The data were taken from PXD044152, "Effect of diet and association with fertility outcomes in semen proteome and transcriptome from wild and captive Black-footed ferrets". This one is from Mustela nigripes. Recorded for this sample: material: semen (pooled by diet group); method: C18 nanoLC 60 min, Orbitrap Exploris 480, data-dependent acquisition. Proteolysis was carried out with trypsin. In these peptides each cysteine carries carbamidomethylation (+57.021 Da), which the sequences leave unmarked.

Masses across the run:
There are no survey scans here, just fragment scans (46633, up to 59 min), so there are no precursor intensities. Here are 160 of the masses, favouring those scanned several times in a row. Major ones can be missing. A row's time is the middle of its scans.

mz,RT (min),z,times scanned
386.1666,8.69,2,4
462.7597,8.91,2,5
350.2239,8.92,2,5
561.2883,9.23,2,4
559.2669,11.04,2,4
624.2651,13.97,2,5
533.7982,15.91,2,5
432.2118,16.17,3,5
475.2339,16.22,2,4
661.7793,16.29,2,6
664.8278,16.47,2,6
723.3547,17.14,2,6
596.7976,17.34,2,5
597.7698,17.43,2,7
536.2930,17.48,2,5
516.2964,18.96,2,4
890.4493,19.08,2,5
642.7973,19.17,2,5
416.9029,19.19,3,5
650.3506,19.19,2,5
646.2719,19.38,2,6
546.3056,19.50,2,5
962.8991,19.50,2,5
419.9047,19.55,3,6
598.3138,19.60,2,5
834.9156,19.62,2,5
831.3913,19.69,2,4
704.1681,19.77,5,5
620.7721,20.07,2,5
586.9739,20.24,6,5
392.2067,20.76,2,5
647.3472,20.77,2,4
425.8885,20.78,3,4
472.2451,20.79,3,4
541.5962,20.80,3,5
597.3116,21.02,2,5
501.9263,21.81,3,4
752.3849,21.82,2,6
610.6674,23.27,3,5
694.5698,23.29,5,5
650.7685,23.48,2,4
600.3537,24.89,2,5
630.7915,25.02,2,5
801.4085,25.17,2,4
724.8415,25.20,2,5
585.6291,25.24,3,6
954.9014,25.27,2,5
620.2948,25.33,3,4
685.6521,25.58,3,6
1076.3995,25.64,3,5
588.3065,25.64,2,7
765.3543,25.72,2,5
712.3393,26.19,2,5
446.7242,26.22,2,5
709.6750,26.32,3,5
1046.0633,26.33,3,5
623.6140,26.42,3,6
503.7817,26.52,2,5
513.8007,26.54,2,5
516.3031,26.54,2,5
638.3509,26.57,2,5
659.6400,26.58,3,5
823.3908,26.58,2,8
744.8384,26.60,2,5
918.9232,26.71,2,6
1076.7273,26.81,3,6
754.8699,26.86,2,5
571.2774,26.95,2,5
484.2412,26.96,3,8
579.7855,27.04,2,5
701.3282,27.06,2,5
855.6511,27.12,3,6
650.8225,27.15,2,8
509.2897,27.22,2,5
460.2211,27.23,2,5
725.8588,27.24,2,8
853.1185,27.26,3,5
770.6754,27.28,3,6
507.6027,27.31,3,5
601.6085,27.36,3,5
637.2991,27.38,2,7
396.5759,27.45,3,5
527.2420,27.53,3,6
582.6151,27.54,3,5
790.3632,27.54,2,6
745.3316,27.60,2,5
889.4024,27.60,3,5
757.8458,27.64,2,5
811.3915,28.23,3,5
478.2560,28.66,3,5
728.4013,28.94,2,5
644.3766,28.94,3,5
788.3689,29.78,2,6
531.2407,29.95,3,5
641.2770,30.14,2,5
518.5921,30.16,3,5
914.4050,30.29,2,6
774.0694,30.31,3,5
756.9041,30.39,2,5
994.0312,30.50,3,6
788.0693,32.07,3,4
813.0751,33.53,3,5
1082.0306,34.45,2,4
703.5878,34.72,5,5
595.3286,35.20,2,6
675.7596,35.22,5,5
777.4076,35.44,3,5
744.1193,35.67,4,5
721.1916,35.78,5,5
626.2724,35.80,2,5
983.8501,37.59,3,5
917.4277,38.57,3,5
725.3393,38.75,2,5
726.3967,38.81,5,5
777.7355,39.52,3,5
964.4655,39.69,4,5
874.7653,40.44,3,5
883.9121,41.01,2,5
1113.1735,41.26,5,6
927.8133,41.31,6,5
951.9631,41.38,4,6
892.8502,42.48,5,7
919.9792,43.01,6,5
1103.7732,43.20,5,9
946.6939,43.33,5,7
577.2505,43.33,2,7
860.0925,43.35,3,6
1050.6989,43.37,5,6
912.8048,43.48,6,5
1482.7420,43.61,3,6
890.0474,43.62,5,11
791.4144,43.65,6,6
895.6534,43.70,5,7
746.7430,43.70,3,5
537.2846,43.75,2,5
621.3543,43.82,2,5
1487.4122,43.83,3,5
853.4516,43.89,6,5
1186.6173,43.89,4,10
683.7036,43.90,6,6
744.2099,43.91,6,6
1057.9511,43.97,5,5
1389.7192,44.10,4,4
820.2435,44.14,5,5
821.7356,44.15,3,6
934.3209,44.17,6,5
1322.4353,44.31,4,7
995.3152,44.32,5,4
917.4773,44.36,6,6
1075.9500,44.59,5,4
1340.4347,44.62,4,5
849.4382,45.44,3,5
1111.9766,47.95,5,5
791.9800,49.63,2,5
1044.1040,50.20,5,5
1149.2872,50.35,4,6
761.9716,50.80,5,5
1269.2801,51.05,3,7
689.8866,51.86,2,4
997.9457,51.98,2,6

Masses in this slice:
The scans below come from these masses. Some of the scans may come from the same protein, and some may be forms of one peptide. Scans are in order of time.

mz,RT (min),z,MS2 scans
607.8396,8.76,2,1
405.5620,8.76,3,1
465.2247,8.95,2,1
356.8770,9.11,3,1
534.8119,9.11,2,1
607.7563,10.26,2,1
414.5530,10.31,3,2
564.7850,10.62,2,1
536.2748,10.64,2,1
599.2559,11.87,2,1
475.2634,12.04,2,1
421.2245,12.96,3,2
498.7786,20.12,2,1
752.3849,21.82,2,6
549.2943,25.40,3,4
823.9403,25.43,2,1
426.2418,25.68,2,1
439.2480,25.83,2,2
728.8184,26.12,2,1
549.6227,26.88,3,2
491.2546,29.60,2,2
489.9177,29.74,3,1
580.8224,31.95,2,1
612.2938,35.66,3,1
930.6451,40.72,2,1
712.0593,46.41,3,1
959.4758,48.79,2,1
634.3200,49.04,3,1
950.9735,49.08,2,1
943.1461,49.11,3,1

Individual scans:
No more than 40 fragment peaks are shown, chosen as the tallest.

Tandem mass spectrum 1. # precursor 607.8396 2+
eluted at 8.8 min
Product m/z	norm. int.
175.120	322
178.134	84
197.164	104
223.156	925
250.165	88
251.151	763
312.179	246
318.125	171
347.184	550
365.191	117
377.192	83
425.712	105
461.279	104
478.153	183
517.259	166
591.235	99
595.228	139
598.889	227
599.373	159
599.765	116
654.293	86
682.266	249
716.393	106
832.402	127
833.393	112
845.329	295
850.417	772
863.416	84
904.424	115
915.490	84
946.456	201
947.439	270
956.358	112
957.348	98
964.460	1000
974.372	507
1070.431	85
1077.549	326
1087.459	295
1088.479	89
Proposed sequence: SVIAQHHVAPR
How sure: leaning
Protein: F-box only protein 50 (NCCRP1, M3Z220, Mustela putorius), if the peptide is right
Ion assignments:
y1 175.120
y6 716.393
y8 915.490
Likely interfering peptide: KLEYSCCQK/2 at m/z 608.28, with y5 682.266, y6 845.329, y7 974.372, y8 1087.459

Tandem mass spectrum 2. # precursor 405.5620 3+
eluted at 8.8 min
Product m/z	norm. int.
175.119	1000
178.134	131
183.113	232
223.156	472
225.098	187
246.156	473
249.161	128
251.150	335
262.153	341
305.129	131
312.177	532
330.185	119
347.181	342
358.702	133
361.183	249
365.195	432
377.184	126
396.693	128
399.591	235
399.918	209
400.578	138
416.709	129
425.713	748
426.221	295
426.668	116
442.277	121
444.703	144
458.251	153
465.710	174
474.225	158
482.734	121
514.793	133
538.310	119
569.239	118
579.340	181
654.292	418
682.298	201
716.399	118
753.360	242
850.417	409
Proposed sequence: SVIAQHHVAPR
How sure: confident
Protein: F-box only protein 50 (NCCRP1, M3Z220, Mustela putorius)
Ion assignments:
y1 175.119
y6^2 358.702
y4 442.277
y8^2 458.251
y9^2 514.793
y5 579.340
y6 716.399

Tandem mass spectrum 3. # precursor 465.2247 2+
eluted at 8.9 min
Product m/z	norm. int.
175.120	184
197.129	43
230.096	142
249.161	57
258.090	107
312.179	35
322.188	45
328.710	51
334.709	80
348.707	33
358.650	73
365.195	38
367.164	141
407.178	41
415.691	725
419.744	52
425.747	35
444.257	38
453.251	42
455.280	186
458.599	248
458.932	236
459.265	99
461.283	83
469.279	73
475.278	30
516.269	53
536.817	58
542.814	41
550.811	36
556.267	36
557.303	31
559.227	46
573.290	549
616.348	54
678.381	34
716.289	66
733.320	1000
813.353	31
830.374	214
Proposed sequence: VPCGGHFR
How sure: confident
Protein: Protein FAM209A (LOC101684637, M3Y4S4, Mustela putorius)
Ion assignments:
y1 175.120
b2 197.129
internal PC-CO 230.096
internal PC 258.090
y2 322.188
y6-NH3^2 358.650
y6^2 367.164
y7-NH3^2 407.178
y7^2 415.691
y4 516.269
y5-NH3 556.267
y5 573.290
y6-NH3 716.289
y6 733.320
y7-NH3 813.353
y7 830.374

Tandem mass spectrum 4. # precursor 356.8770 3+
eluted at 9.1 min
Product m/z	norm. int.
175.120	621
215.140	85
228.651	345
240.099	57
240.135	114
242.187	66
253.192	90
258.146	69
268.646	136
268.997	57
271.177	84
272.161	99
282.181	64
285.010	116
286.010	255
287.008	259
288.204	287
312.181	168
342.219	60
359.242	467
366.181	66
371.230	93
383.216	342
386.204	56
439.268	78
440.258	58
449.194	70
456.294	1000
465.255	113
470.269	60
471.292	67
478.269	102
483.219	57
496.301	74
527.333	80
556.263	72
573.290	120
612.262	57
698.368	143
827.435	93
Proposed sequence: IKEQNPALR
How sure: confident
Protein: Protein FAM209A (LOC101684637, M3Y4S4, Mustela putorius)
Ion assignments:
y1 175.120
y4^2 228.651
internal KE-H2O 240.135
b2 242.187
internal KE 258.146
y2-NH3 271.177
internal PAL 282.181
y2 288.204
y3 359.242
b3 371.230
internal KEQ 386.204
y4-NH3 439.268
y4 456.294
y8^2 478.269
y7 827.435

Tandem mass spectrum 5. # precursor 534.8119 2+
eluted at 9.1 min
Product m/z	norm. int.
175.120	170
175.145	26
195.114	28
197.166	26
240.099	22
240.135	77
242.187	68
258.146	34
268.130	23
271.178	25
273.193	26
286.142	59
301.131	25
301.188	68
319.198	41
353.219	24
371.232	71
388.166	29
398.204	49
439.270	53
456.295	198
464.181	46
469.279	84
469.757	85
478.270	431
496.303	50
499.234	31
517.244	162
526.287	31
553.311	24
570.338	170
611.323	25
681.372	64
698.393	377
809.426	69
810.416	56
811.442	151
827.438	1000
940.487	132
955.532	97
Same neutral mass as scan 4, at another charge and at about the same time. Shared peaks include scan 4's b2, b3, y1, y4, y7 and y8^2.
Proposed sequence: IKEQNPALR
How sure: confident
Protein: Protein FAM209A (LOC101684637, M3Y4S4, Mustela putorius)
Ion assignments:
y1 175.120
internal KE-H2O 240.135
b2 242.187
internal KE 258.146
y2-NH3 271.178
b3-H2O 353.219
b3 371.232
y4-NH3 439.270
y4 456.295
y8-NH3^2 469.757
y8^2 478.270
y5-NH3 553.311
y5 570.338
y6-NH3 681.372
y6 698.393
y7-H2O 809.426
y7-NH3 810.416
y7 827.438
y8 955.532

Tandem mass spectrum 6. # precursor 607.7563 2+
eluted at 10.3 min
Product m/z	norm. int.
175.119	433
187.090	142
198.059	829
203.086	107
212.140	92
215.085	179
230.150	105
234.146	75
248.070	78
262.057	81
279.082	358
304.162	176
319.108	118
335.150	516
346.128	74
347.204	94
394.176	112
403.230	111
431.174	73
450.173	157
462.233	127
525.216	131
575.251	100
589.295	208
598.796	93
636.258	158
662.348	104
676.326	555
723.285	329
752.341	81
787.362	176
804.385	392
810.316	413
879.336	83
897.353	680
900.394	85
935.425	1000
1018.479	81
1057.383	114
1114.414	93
Proposed sequence: MM[+15.9949]MQSGEVER picked at isotope +1
How sure: leaning
Also possible: M[+15.9949]MMQSGEVER picked at isotope +1 (doubtful)
These differ only in where the modification sits.
Protein: ADP/ATP translocase (SLC25A31, M3Z106, Mustela putorius)
Ion assignments for the first candidate:
y1 175.119
b2-CH4SO 215.085
b2 279.082
y2 304.162
b3-CH4SO 346.128
y3 403.230
precursor-CH4SO^2 575.251
y5 589.295
y6 676.326
y7-NH3 787.362
y7 804.385
y8 935.425

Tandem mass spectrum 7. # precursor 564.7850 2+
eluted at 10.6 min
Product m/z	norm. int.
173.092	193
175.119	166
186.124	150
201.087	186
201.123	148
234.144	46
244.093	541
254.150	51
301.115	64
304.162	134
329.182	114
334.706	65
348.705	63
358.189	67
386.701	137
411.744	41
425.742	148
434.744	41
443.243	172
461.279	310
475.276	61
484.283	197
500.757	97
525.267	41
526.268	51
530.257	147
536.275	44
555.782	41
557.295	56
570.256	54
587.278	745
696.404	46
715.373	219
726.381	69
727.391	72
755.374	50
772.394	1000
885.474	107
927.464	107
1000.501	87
Proposed sequence: GADIGKGPEER
How sure: confident
Protein: ADP/ATP translocase (SLC25A31, M3Z106, Mustela putorius)
Ion assignments:
y1 175.119
internal GK 186.124
b3 244.093
y2 304.162
y6^2 358.189
y7^2 386.701
y8^2 443.243
y9^2 500.757
b6-NH3 525.267
y4 530.257
y10^2 536.275
precursor-H2O^2 555.782
y5-NH3 570.256
y5 587.278
y6 715.373
y7-NH3 755.374
y7 772.394
y8 885.474
y9 1000.501

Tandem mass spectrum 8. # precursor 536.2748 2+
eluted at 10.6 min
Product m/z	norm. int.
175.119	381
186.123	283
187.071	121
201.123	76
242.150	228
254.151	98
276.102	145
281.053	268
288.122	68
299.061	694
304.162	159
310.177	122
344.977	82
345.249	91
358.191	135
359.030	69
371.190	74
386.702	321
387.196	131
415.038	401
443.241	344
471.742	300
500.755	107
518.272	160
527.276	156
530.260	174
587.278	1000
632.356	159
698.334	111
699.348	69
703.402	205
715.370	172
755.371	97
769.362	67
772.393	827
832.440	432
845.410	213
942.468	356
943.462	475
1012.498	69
Against scan 7, this peptide measures about 57.02 Da lighter. Shared peaks include scan 7's y4, y5, y6, y6^2, y7, y7^2, y8^2 and y9^2. Shifted by that mass: scan 7's b3 to 187.071 (b2 here).
Proposed sequence: ADIGKGPEER
How sure: confident
Protein: ADP/ATP translocase (SLC25A31, M3Z106, Mustela putorius)
Ion assignments:
y1 175.119
internal GK 186.123
b2 187.071
y2 304.162
y6^2 358.191
y7^2 386.702
y8^2 443.241
y9^2 500.755
precursor-H2O^2 527.276
y4 530.260
y5 587.278
y6-NH3 698.334
y6 715.370
y7-NH3 755.371
y7 772.393

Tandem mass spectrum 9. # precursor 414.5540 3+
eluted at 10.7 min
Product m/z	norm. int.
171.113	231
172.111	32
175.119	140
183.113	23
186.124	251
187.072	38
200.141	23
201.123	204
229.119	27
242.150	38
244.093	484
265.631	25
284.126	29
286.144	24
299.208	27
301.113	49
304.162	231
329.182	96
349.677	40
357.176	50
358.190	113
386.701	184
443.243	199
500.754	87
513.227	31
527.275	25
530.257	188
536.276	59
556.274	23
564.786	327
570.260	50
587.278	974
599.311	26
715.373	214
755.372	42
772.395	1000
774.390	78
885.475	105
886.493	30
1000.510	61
Relative to scan 7, this peptide measures about 113.08 Da heavier. The peaks in common include that scan's y6^2, y7, y7^2, y8, y8^2, y9, y9^2 and y10^2. Shifted by that mass: scan 7's b3 to 357.176 (b4 here).
Proposed sequence: LGADIGKGPEER
How sure: confident
Protein: ADP/ATP translocase (SLC25A31, M3Z106, Mustela putorius)
Ion assignments:
b2 171.113
y1 175.119
internal GK 186.124
internal AD 187.072
internal DI-CO 201.123
internal DI 229.119
b3 242.150
internal GAD 244.093
y4^2 265.631
internal GPE 284.126
internal IGK 299.208
y2 304.162
a4 329.182
y6-NH3^2 349.677
b4 357.176
y6^2 358.190
y7^2 386.701
y8^2 443.243
y9^2 500.754
y4-NH3 513.227
y4 530.257
y10^2 536.276
y11-NH3^2 556.274
y11^2 564.786
y5 587.278
y6 715.373
y7-NH3 755.372
y7 772.395
y8 885.475
y9 1000.510

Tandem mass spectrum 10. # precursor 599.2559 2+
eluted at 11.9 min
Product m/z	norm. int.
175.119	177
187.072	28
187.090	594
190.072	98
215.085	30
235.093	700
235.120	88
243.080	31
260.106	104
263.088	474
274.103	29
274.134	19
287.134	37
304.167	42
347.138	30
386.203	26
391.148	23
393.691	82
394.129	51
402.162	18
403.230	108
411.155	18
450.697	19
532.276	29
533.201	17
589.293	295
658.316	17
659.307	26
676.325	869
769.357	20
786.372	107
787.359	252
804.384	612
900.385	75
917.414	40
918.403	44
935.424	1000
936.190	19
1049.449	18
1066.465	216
Proposed sequence: MMMQSGEVER
How sure: confident
Protein: ADP/ATP translocase (SLC25A31, M3Z106, Mustela putorius)
Ion assignments:
y1 175.119
internal GE 187.072
a2 235.093
internal MQ 260.106
b2 263.088
internal SGE 274.103
y2-NH3 287.134
internal MQS 347.138
y3-NH3 386.203
internal MMQ 391.148
y7-H2O^2 393.691
b3 394.129
internal QSGE 402.162
y3 403.230
y4 532.276
y5 589.293
y6-H2O 658.316
y6 676.325
y7-H2O 786.372
y7-NH3 787.359
y7 804.384
y8-H2O 917.414
y8-NH3 918.403
y8 935.424
y9 1066.465

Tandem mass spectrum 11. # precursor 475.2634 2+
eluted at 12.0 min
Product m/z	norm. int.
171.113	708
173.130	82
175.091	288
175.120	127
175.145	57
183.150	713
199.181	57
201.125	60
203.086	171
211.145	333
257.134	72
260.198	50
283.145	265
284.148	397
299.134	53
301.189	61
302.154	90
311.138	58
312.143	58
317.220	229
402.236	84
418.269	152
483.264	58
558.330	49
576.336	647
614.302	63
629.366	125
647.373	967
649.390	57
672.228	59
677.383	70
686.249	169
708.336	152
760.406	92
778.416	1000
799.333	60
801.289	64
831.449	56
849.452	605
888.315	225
Proposed sequence: VAMATGTGLK picked at isotope +1
How sure: confident
Protein: Protein FAM209A (LOC101684637, M3Y4S4, Mustela putorius)
Ion assignments:
b2 171.113
internal AM-CO 175.091
internal AM 203.086
y2 260.198
b3 302.154
y3 317.220
y4 418.269
y6-H2O 558.330
y6 576.336
b7-H2O 614.302
y7-H2O 629.366
y7 647.373
y8-H2O 760.406
y8 778.416
y9-H2O 831.449
y9 849.452

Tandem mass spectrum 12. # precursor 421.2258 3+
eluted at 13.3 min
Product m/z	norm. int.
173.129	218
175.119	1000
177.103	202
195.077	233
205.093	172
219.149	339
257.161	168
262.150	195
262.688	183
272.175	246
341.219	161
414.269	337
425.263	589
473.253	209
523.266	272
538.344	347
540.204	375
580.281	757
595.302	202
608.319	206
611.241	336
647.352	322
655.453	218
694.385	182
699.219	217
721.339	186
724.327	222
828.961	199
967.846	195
Proposed sequence: HSDEAALILHR
How sure: confident
Protein: Alpha-mannosidase (MAN2A1, A0A8U0SI34, Mustela putorius)
Ion assignments:
y1 175.119
y3 425.263
y4 538.344
b5 540.204
b6 611.241
b7 724.327

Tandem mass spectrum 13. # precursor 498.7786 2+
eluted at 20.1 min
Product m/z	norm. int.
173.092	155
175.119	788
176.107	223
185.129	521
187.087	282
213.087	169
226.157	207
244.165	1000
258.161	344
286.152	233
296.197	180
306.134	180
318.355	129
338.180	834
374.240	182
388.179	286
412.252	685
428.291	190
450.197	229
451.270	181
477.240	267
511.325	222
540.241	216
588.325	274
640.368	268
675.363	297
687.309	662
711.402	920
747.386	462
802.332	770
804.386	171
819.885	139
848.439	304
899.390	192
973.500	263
Proposed sequence: VWAEVPAPK
How sure: confident
Protein: Alpha-aminoadipic semialdehyde dehydrogenase (ALDH7A1, A0A8U0SHQ5, Mustela putorius)
Ion assignments:
y2 244.165
a2 258.161
b2 286.152
y4 412.252
y5 511.325
y6 640.368
y7 711.402
Likely interfering peptide: VPDFSDYR/2 at m/z 499.73, with y1 175.119, y2 338.180, y4 540.241, y5 687.309, y6 802.332, y7 899.390

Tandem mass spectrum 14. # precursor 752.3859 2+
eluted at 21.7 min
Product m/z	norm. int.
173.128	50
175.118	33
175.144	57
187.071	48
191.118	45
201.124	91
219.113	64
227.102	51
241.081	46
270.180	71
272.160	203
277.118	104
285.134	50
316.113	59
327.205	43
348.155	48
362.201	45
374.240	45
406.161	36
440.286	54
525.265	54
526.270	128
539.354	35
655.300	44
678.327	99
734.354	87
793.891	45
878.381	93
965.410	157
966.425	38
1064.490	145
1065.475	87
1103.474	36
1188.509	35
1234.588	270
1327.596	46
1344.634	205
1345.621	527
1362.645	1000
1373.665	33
Proposed sequence: not identified

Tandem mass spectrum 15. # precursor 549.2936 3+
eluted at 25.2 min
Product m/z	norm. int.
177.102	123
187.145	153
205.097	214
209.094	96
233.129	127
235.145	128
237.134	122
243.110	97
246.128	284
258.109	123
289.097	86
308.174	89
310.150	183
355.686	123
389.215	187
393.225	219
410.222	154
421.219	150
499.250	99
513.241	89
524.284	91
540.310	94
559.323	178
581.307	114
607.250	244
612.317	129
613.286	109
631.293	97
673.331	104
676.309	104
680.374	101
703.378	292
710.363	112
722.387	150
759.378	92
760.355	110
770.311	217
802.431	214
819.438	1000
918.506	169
Proposed sequence: FGTITAHVPYGINQK
How sure: fairly confident
Protein: Cytosolic 5'-nucleotidase 1B isoform X3 (NT5C1B, A0A8U0MLS9, Mustela putorius)
Ion assignments:
a2 177.102
b2 205.097
internal AHV 308.174
internal TAH 310.150
b7-H2O^2 355.686
y3 389.215
y7^2 410.222
y5 559.323
internal PYGINQ 673.331
b7-H2O 710.363
y6 722.387
y7 819.438
y8 918.506

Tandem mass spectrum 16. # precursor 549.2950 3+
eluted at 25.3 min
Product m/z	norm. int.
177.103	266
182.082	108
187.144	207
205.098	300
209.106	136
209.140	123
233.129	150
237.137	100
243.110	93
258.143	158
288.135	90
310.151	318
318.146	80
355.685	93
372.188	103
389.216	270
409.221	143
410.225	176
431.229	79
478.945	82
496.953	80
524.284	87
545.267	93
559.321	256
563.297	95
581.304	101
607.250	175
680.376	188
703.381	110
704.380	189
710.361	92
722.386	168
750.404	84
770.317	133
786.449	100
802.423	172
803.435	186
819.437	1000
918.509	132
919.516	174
The same precursor as scan 15 and at about the same time. Shared peaks include scan 15's b2, y3, y5, y6, y7, y7^2 and y8.
Proposed sequence: FGTITAHVPYGINQK
How sure: fairly confident
Protein: Cytosolic 5'-nucleotidase 1B isoform X3 (NT5C1B, A0A8U0MLS9, Mustela putorius)
Ion assignments:
a2 177.103
b2 205.098
internal AH 209.106
internal HV-CO 209.140
internal HV 237.137
internal NQ 243.110
y2-NH3 258.143
b3-H2O 288.135
internal TAH 310.151
internal PYG 318.146
b7-H2O^2 355.685
y3-NH3 372.188
y3 389.216
internal TAHV 409.221
y7^2 410.225
internal PYGI 431.229
y5 559.321
b7-H2O 710.361
y6 722.386
y7 819.437
y8 918.509

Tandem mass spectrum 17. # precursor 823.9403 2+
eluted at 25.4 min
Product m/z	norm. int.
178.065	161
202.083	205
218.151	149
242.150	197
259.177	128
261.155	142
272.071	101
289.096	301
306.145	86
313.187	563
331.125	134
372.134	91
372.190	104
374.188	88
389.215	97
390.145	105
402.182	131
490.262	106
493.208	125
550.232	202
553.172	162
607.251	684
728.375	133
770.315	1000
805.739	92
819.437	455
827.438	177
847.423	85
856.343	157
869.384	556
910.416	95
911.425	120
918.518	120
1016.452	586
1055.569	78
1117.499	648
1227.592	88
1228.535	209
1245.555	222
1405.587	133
Proposed sequence: FGTITAHVPYGINQK picked at isotope +1
How sure: fairly confident
Protein: Cytosolic 5'-nucleotidase 1B isoform X3 (NT5C1B, A0A8U0MLS9, Mustela putorius)
Ion assignments:
b3 306.145
y3-NH3 372.190
y3 389.215
b7 728.375
y7 819.437
b8 827.438
y9 1055.569

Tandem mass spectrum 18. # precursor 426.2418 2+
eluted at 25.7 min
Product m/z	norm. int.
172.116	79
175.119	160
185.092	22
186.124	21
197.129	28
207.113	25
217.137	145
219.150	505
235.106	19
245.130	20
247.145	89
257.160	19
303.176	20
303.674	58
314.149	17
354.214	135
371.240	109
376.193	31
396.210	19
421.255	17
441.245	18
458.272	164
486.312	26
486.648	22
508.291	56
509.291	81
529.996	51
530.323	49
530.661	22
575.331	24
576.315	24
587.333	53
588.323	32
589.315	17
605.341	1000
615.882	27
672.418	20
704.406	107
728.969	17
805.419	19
Proposed sequence: FVFSPVR
How sure: confident
Protein: Protein FAM209A (LOC101684637, M3Y4S4, Mustela putorius)
Ion assignments:
y1 175.119
internal SP 185.092
internal PV 197.129
internal FS-CO 207.113
a2 219.150
internal FS 235.106
b2 247.145
y2-NH3 257.160
y5^2 303.176
y3-NH3 354.214
y3 371.240
y4-NH3 441.245
y4 458.272
y5-H2O 587.333
y5 605.341
y6 704.406

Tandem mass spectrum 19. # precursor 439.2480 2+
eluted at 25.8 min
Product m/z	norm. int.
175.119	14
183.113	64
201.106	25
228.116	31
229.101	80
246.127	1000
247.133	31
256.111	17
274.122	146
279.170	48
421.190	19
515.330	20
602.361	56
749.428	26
Proposed sequence: GAFSNILR
How sure: fairly confident
Protein: ADP/ATP translocase (SLC25A31, M3Z106, Mustela putorius)
Ion assignments:
y1 175.119
y4 515.330
y5 602.361
y6 749.428

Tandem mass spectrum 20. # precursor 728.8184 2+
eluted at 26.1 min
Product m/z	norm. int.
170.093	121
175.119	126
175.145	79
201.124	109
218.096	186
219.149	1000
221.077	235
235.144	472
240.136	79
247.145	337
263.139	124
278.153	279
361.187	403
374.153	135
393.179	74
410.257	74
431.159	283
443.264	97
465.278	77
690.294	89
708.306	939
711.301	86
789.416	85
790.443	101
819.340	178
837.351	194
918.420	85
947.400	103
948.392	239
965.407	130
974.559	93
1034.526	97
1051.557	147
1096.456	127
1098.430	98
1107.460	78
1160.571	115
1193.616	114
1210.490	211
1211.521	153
Proposed sequence: FVNMQEPSMDMK
How sure: confident
Protein: NADH dehydrogenase [ubiquinone] iron-sulfur protein 8, mitochondrial (NDUFS8, A0A8U0MY46, Mustela putorius)
Ion assignments:
a2 219.149
b2 247.145
y2 278.153
b3 361.187
y3 393.179
internal PSMD 431.159
y6-H2O 690.294
y6 708.306
y7-H2O 819.340
y7 837.351
y8-H2O 947.400
y8 965.407
y9 1096.456
y10 1210.490

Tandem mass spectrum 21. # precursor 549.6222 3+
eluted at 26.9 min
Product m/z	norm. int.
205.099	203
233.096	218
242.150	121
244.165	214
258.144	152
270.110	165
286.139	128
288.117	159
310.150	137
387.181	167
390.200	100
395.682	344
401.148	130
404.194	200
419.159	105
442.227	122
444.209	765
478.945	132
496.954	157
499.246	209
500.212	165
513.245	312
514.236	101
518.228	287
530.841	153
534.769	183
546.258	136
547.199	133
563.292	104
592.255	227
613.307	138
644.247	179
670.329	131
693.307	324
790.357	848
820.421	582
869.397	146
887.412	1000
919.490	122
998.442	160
Against scan 16, this peptide measures about 0.98 Da heavier. The peaks in common include that scan's b2. Moved by the same mass: that scan's y3 to 390.200, y7 to 820.421, y8 to 919.490.
Proposed sequence: FGTITAHVPYGIN[+0.9840]QK
How sure: tentative
Also possible: FGTITAHVPYGINQ[+0.9840]K (doubtful)
These differ only in where the modification sits.
Protein: Cytosolic 5'-nucleotidase 1B isoform X3 (NT5C1B, A0A8U0MLS9, Mustela putorius), if the peptide is right
Ion assignments for the first candidate:
b2 205.099
y2-NH3 258.144
y3 390.200
y7 820.421
y8 919.490

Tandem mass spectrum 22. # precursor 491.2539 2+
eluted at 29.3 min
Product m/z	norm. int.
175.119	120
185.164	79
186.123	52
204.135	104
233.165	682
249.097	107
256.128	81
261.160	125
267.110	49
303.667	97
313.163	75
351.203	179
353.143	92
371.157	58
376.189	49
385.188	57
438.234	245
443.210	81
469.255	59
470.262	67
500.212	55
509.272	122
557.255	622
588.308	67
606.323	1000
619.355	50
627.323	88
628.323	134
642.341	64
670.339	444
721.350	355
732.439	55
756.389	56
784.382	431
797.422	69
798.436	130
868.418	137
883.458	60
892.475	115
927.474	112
Proposed sequence: LFDPASFGK
How sure: confident
Protein: ADP/ATP translocase (SLC25A31, M3Z106, Mustela putorius)
Ion assignments:
y2-H2O 186.123
y2 204.135
a2 233.165
internal PAS 256.128
b2 261.160
y6^2 303.667
y3 351.203
internal DPAS 371.157
b3 376.189
y4 438.234
y5 509.272
y6-H2O 588.308
y6 606.323
y7 721.350
y8 868.418

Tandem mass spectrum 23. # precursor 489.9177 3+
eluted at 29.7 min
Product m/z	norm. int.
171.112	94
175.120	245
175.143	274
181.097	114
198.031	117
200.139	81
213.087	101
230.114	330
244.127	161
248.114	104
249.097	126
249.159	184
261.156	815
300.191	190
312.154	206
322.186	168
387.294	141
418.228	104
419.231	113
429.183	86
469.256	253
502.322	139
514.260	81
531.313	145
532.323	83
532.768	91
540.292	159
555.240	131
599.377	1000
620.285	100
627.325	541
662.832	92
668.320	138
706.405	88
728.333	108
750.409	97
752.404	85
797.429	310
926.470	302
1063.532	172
Proposed sequence: IYQHEGISAFFR
How sure: confident
Protein: ADP/ATP translocase (SLC25A31, M3Z106, Mustela putorius)
Ion assignments:
y1 175.120
a2 249.159
y2 322.186
internal ISAF 419.231
y3 469.256
y4 540.292
y5 627.325
b6 728.333
y7 797.429
y8 926.470
y9 1063.532

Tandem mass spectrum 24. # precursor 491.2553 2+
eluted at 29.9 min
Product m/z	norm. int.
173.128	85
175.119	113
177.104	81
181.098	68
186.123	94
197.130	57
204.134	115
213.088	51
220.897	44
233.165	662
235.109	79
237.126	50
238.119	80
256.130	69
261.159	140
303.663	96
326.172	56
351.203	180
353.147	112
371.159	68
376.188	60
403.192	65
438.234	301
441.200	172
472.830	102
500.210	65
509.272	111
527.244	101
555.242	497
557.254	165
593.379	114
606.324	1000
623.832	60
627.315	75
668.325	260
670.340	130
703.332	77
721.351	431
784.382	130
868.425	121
The same precursor as scan 22. Recurring here: scan 22's y2, y3, y4, y5, y6, y6^2, y7 and y8.
Proposed sequence: LFDPASFGK
How sure: confident
Protein: ADP/ATP translocase (SLC25A31, M3Z106, Mustela putorius)
Ion assignments:
y2-H2O 186.123
y2 204.134
internal DP 213.088
a2 233.165
internal SF 235.109
internal PAS-H2O 238.119
internal PAS 256.130
b2 261.159
y6^2 303.663
y3 351.203
internal DPAS 371.159
b3 376.188
y4 438.234
y5 509.272
y6 606.324
y7 721.351
y8 868.425

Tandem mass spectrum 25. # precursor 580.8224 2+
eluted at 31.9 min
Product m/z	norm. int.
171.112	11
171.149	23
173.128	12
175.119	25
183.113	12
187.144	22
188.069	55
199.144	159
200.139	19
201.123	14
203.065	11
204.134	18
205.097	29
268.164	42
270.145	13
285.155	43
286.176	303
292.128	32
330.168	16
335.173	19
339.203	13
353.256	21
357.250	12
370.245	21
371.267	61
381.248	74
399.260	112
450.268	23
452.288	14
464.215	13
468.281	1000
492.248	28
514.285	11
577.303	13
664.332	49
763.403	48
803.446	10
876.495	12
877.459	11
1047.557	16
Proposed sequence: LGNLVSLEMGK
How sure: fairly confident
Protein: Alpha-aminoadipic semialdehyde dehydrogenase (ALDH7A1, A0A8U0SHQ5, Mustela putorius)
Ion assignments:
b2 171.112
y2 204.134
b3 285.155
y3 335.173
y4 464.215
y5 577.303
y6 664.332
y7 763.403
y8 876.495
y10 1047.557

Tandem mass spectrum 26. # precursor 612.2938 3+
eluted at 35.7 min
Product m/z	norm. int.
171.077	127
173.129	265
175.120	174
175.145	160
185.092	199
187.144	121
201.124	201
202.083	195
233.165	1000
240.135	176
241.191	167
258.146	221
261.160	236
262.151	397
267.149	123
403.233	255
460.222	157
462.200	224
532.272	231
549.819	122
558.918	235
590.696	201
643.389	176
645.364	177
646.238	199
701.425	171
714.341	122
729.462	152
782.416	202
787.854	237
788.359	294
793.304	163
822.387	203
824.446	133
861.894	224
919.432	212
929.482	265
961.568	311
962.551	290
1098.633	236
Proposed sequence: IFFDDHMFHIEGAQK
How sure: fairly confident
Protein: Cytosolic 5'-nucleotidase 1B isoform X3 (NT5C1B, A0A8U0MLS9, Mustela putorius)
Ion assignments:
a2 233.165
y2-NH3 258.146
b2 261.160
y4 403.233
y5 532.272
y6 645.364
y7 782.416
y13^2 787.854
y13^2 iso1 788.359
y8 929.482

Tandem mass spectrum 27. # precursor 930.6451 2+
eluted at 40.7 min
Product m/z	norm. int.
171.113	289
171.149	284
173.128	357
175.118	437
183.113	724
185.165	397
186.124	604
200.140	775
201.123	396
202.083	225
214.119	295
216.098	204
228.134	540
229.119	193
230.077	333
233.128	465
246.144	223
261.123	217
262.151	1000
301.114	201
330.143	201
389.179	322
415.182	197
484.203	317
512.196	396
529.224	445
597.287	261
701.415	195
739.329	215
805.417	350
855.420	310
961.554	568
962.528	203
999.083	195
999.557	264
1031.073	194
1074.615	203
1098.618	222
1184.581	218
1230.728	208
Proposed sequence: none found

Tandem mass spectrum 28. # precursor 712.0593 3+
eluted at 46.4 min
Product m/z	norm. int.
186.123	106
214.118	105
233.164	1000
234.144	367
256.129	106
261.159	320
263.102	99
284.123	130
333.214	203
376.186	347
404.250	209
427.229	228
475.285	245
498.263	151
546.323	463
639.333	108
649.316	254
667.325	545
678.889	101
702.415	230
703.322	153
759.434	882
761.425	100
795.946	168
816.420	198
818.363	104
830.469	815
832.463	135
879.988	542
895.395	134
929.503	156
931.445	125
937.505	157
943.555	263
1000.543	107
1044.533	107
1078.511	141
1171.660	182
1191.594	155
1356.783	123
Compared with scan 24, the neutral mass is about 1152.66 Da heavier. Shared peaks include scan 24's b2 and b3. Shifted by that mass, divided by the ion's charge: that scan's y2 to 1356.783 (y15 here), y6^2 to 879.988 (y19^2 here).
Proposed sequence: LFDPASFGKDLLAGGVAAAVSK
How sure: confident
Protein: ADP/ATP translocase (SLC25A31, M3Z106, Mustela putorius)
Ion assignments:
internal GK 186.123
internal GGV 214.118
a2 233.164
y2 234.144
internal PAS 256.129
b2 261.159
internal FD 263.102
internal DPA 284.123
y3 333.214
b3 376.186
y4 404.250
y5 475.285
y6 546.323
y15^2 678.889
y8 702.415
y9 759.434
y17^2 795.946
y10 830.469
y19^2 879.988
y20^2 937.505
y11 943.555
b10 1078.511
y13 1171.660
b11 1191.594
y15 1356.783

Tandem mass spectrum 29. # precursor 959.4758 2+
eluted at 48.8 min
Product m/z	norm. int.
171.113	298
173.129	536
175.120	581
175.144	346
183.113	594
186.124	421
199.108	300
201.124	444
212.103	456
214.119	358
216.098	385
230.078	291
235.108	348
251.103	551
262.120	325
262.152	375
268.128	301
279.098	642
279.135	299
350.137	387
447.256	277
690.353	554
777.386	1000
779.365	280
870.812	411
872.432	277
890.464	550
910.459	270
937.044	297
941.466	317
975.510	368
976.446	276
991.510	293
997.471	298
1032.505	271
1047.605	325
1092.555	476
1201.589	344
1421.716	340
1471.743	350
Proposed sequence: DYAFNTLTQLEM[+15.9949]DLVK picked at isotope +1
How sure: tentative
Also possible: DYAFN[+0.9840]TLTQLEM[+15.9949]DLVK (doubtful)
A deamidated peptide is hard to tell from a heavier isotope of the unmodified one.
Protein: Protein FAM209A (LOC101684637, M3Y4S4, Mustela putorius), if the peptide is right
Ion assignments for the first candidate:
a2 251.103
b2 279.098
b3 350.137
y8 991.510
y9 1092.555

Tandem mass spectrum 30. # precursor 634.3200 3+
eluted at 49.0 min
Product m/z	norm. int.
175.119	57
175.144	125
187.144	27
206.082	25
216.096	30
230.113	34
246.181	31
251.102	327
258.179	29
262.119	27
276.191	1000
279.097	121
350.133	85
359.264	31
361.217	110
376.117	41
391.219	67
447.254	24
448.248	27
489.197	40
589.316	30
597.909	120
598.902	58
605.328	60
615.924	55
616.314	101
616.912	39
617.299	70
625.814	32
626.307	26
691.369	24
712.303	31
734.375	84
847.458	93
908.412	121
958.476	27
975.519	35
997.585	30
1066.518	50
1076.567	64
Proposed sequence: DYAFNTLTQLEMDLVK
How sure: confident
Protein: Protein FAM209A (LOC101684637, M3Y4S4, Mustela putorius)
Ion assignments:
y2 246.181
a2 251.102
b2 279.097
b3 350.133
y3 359.264
internal EMD 376.117
y5 605.328
b6 712.303
y6 734.375
y7 847.458
b8-H2O 908.412
y8 975.519
y9 1076.567

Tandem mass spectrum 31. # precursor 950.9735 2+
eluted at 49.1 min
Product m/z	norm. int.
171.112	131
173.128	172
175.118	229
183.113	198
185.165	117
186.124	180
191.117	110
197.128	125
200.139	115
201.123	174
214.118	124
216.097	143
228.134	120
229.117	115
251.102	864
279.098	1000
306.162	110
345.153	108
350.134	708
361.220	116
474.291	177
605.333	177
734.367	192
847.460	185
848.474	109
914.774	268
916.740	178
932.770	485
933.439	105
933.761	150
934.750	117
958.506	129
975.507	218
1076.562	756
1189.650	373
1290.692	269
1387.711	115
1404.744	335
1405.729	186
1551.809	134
Same neutral mass as scan 30, in a different charge state and at about the same time. Shared peaks include scan 30's b2, b3, y5, y6, y7, y8 and y9.
Proposed sequence: DYAFNTLTQLEMDLVK
How sure: confident
Protein: Protein FAM209A (LOC101684637, M3Y4S4, Mustela putorius)
Ion assignments:
internal DL-CO 201.123
internal NT 216.097
internal DL 229.117
a2 251.102
b2 279.098
b3 350.134
y4 474.291
y5 605.333
y6 734.367
y7 847.460
y8 975.507
y9 1076.562
y10 1189.650
y11 1290.692
y12-NH3 1387.711
y12 1404.744
y13 1551.809

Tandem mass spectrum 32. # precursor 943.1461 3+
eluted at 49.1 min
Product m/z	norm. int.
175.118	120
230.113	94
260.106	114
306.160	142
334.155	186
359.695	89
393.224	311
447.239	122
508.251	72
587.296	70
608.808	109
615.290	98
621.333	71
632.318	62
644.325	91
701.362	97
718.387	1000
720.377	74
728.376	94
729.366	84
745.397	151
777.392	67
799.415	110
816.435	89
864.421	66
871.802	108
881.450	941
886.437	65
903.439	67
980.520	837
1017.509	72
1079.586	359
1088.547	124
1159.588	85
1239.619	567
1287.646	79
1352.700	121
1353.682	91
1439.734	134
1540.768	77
Proposed sequence: WFLANLASGGAAGATSLCVVYPLDFAR
How sure: confident
Protein: ADP/ATP translocase (SLC25A31, M3Z106, Mustela putorius)
Ion assignments:
y1 175.118
internal GAT 230.113
internal CV 260.106
a2 306.160
b2 334.155
y6^2 359.695
y3 393.224
b3 447.239
y4 508.251
b5-NH3 615.290
y5 621.333
b5 632.318
y6-NH3 701.362
y6 718.387
y12^2 720.377
b6-NH3 728.376
b6 745.397
b7-NH3 799.415
b7 816.435
y7-NH3 864.421
y7 881.450
b8-NH3 886.437
y8 980.520
b10 1017.509
y9 1079.586
b11 1088.547
b12 1159.588
y10 1239.619
b14 1287.646
y11 1352.700
y12 1439.734
y13 1540.768

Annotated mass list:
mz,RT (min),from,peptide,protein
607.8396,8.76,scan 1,SVIAQHHVAPR (uncertain),"NCCRP1, if the peptide is right"
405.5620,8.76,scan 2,SVIAQHHVAPR,NCCRP1
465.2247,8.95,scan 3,VPCGGHFR,Protein FAM209A (M3Y4S4)
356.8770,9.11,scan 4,IKEQNPALR,Protein FAM209A (M3Y4S4)
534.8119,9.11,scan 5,IKEQNPALR,Protein FAM209A (M3Y4S4)
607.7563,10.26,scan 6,MM[+15.9949]MQSGEVER picked at isotope +1 (site uncertain),SLC25A31
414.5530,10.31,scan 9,LGADIGKGPEER,SLC25A31
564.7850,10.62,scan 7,GADIGKGPEER,SLC25A31
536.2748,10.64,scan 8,ADIGKGPEER,SLC25A31
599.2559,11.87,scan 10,MMMQSGEVER,SLC25A31
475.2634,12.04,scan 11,VAMATGTGLK picked at isotope +1,Protein FAM209A (M3Y4S4)
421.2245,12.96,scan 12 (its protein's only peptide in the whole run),HSDEAALILHR,MAN2A1 (rests on one peptide)
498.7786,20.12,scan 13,VWAEVPAPK,ALDH7A1
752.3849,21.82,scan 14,unassigned,-
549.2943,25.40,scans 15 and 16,FGTITAHVPYGINQK,NT5C1B
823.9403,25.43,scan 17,FGTITAHVPYGINQK picked at isotope +1,NT5C1B
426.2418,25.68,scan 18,FVFSPVR,Protein FAM209A (M3Y4S4)
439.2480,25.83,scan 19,GAFSNILR,SLC25A31
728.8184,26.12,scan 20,FVNMQEPSMDMK,NDUFS8
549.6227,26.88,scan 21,FGTITAHVPYGIN[+0.9840]QK (uncertain),"NT5C1B, if the peptide is right"
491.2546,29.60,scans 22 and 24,LFDPASFGK,SLC25A31
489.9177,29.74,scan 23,IYQHEGISAFFR,SLC25A31
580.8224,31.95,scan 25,LGNLVSLEMGK,ALDH7A1
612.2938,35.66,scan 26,IFFDDHMFHIEGAQK,NT5C1B
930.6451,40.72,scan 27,unassigned,-
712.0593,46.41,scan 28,LFDPASFGKDLLAGGVAAAVSK,SLC25A31
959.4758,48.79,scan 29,DYAFNTLTQLEM[+15.9949]DLVK picked at isotope +1 (only a guess),"Protein FAM209A (M3Y4S4), if the peptide is right"
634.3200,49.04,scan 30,DYAFNTLTQLEMDLVK,Protein FAM209A (M3Y4S4)
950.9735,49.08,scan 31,DYAFNTLTQLEMDLVK,Protein FAM209A (M3Y4S4)
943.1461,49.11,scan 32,WFLANLASGGAAGATSLCVVYPLDFAR,SLC25A31

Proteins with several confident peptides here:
- Scans 3, 4, 5, 11, 18, 30 and 31: 5 peptides of Protein FAM209A (LOC101684637, M3Y4S4, Mustela putorius). These scans cover residues 20-26, 36-43, 82-90, 109-124 and 134-143 of its 169 residues. Scan 29 may belong here too.
- Scans 6, 7, 8, 9, 10, 19, 22, 23, 24, 28 and 32: 9 peptides of ADP/ATP translocase (SLC25A31, M3Z106, Mustela putorius). These scans cover residues 18-39, 128-154, 157-168, 254-263 and 275-294 of its 323 residues.
- Scans 13 and 25: 2 peptides of Alpha-aminoadipic semialdehyde dehydrogenase (ALDH7A1, A0A8U0SHQ5, Mustela putorius). These scans cover residues 101-109 and 128-138 of its 539 residues.
- Scans 15, 16, 17 and 26: 2 peptides of Cytosolic 5'-nucleotidase 1B isoform X3 (NT5C1B, A0A8U0MLS9, Mustela putorius). These scans cover residues 523-552 of its 555 residues. Scan 21 may belong here too.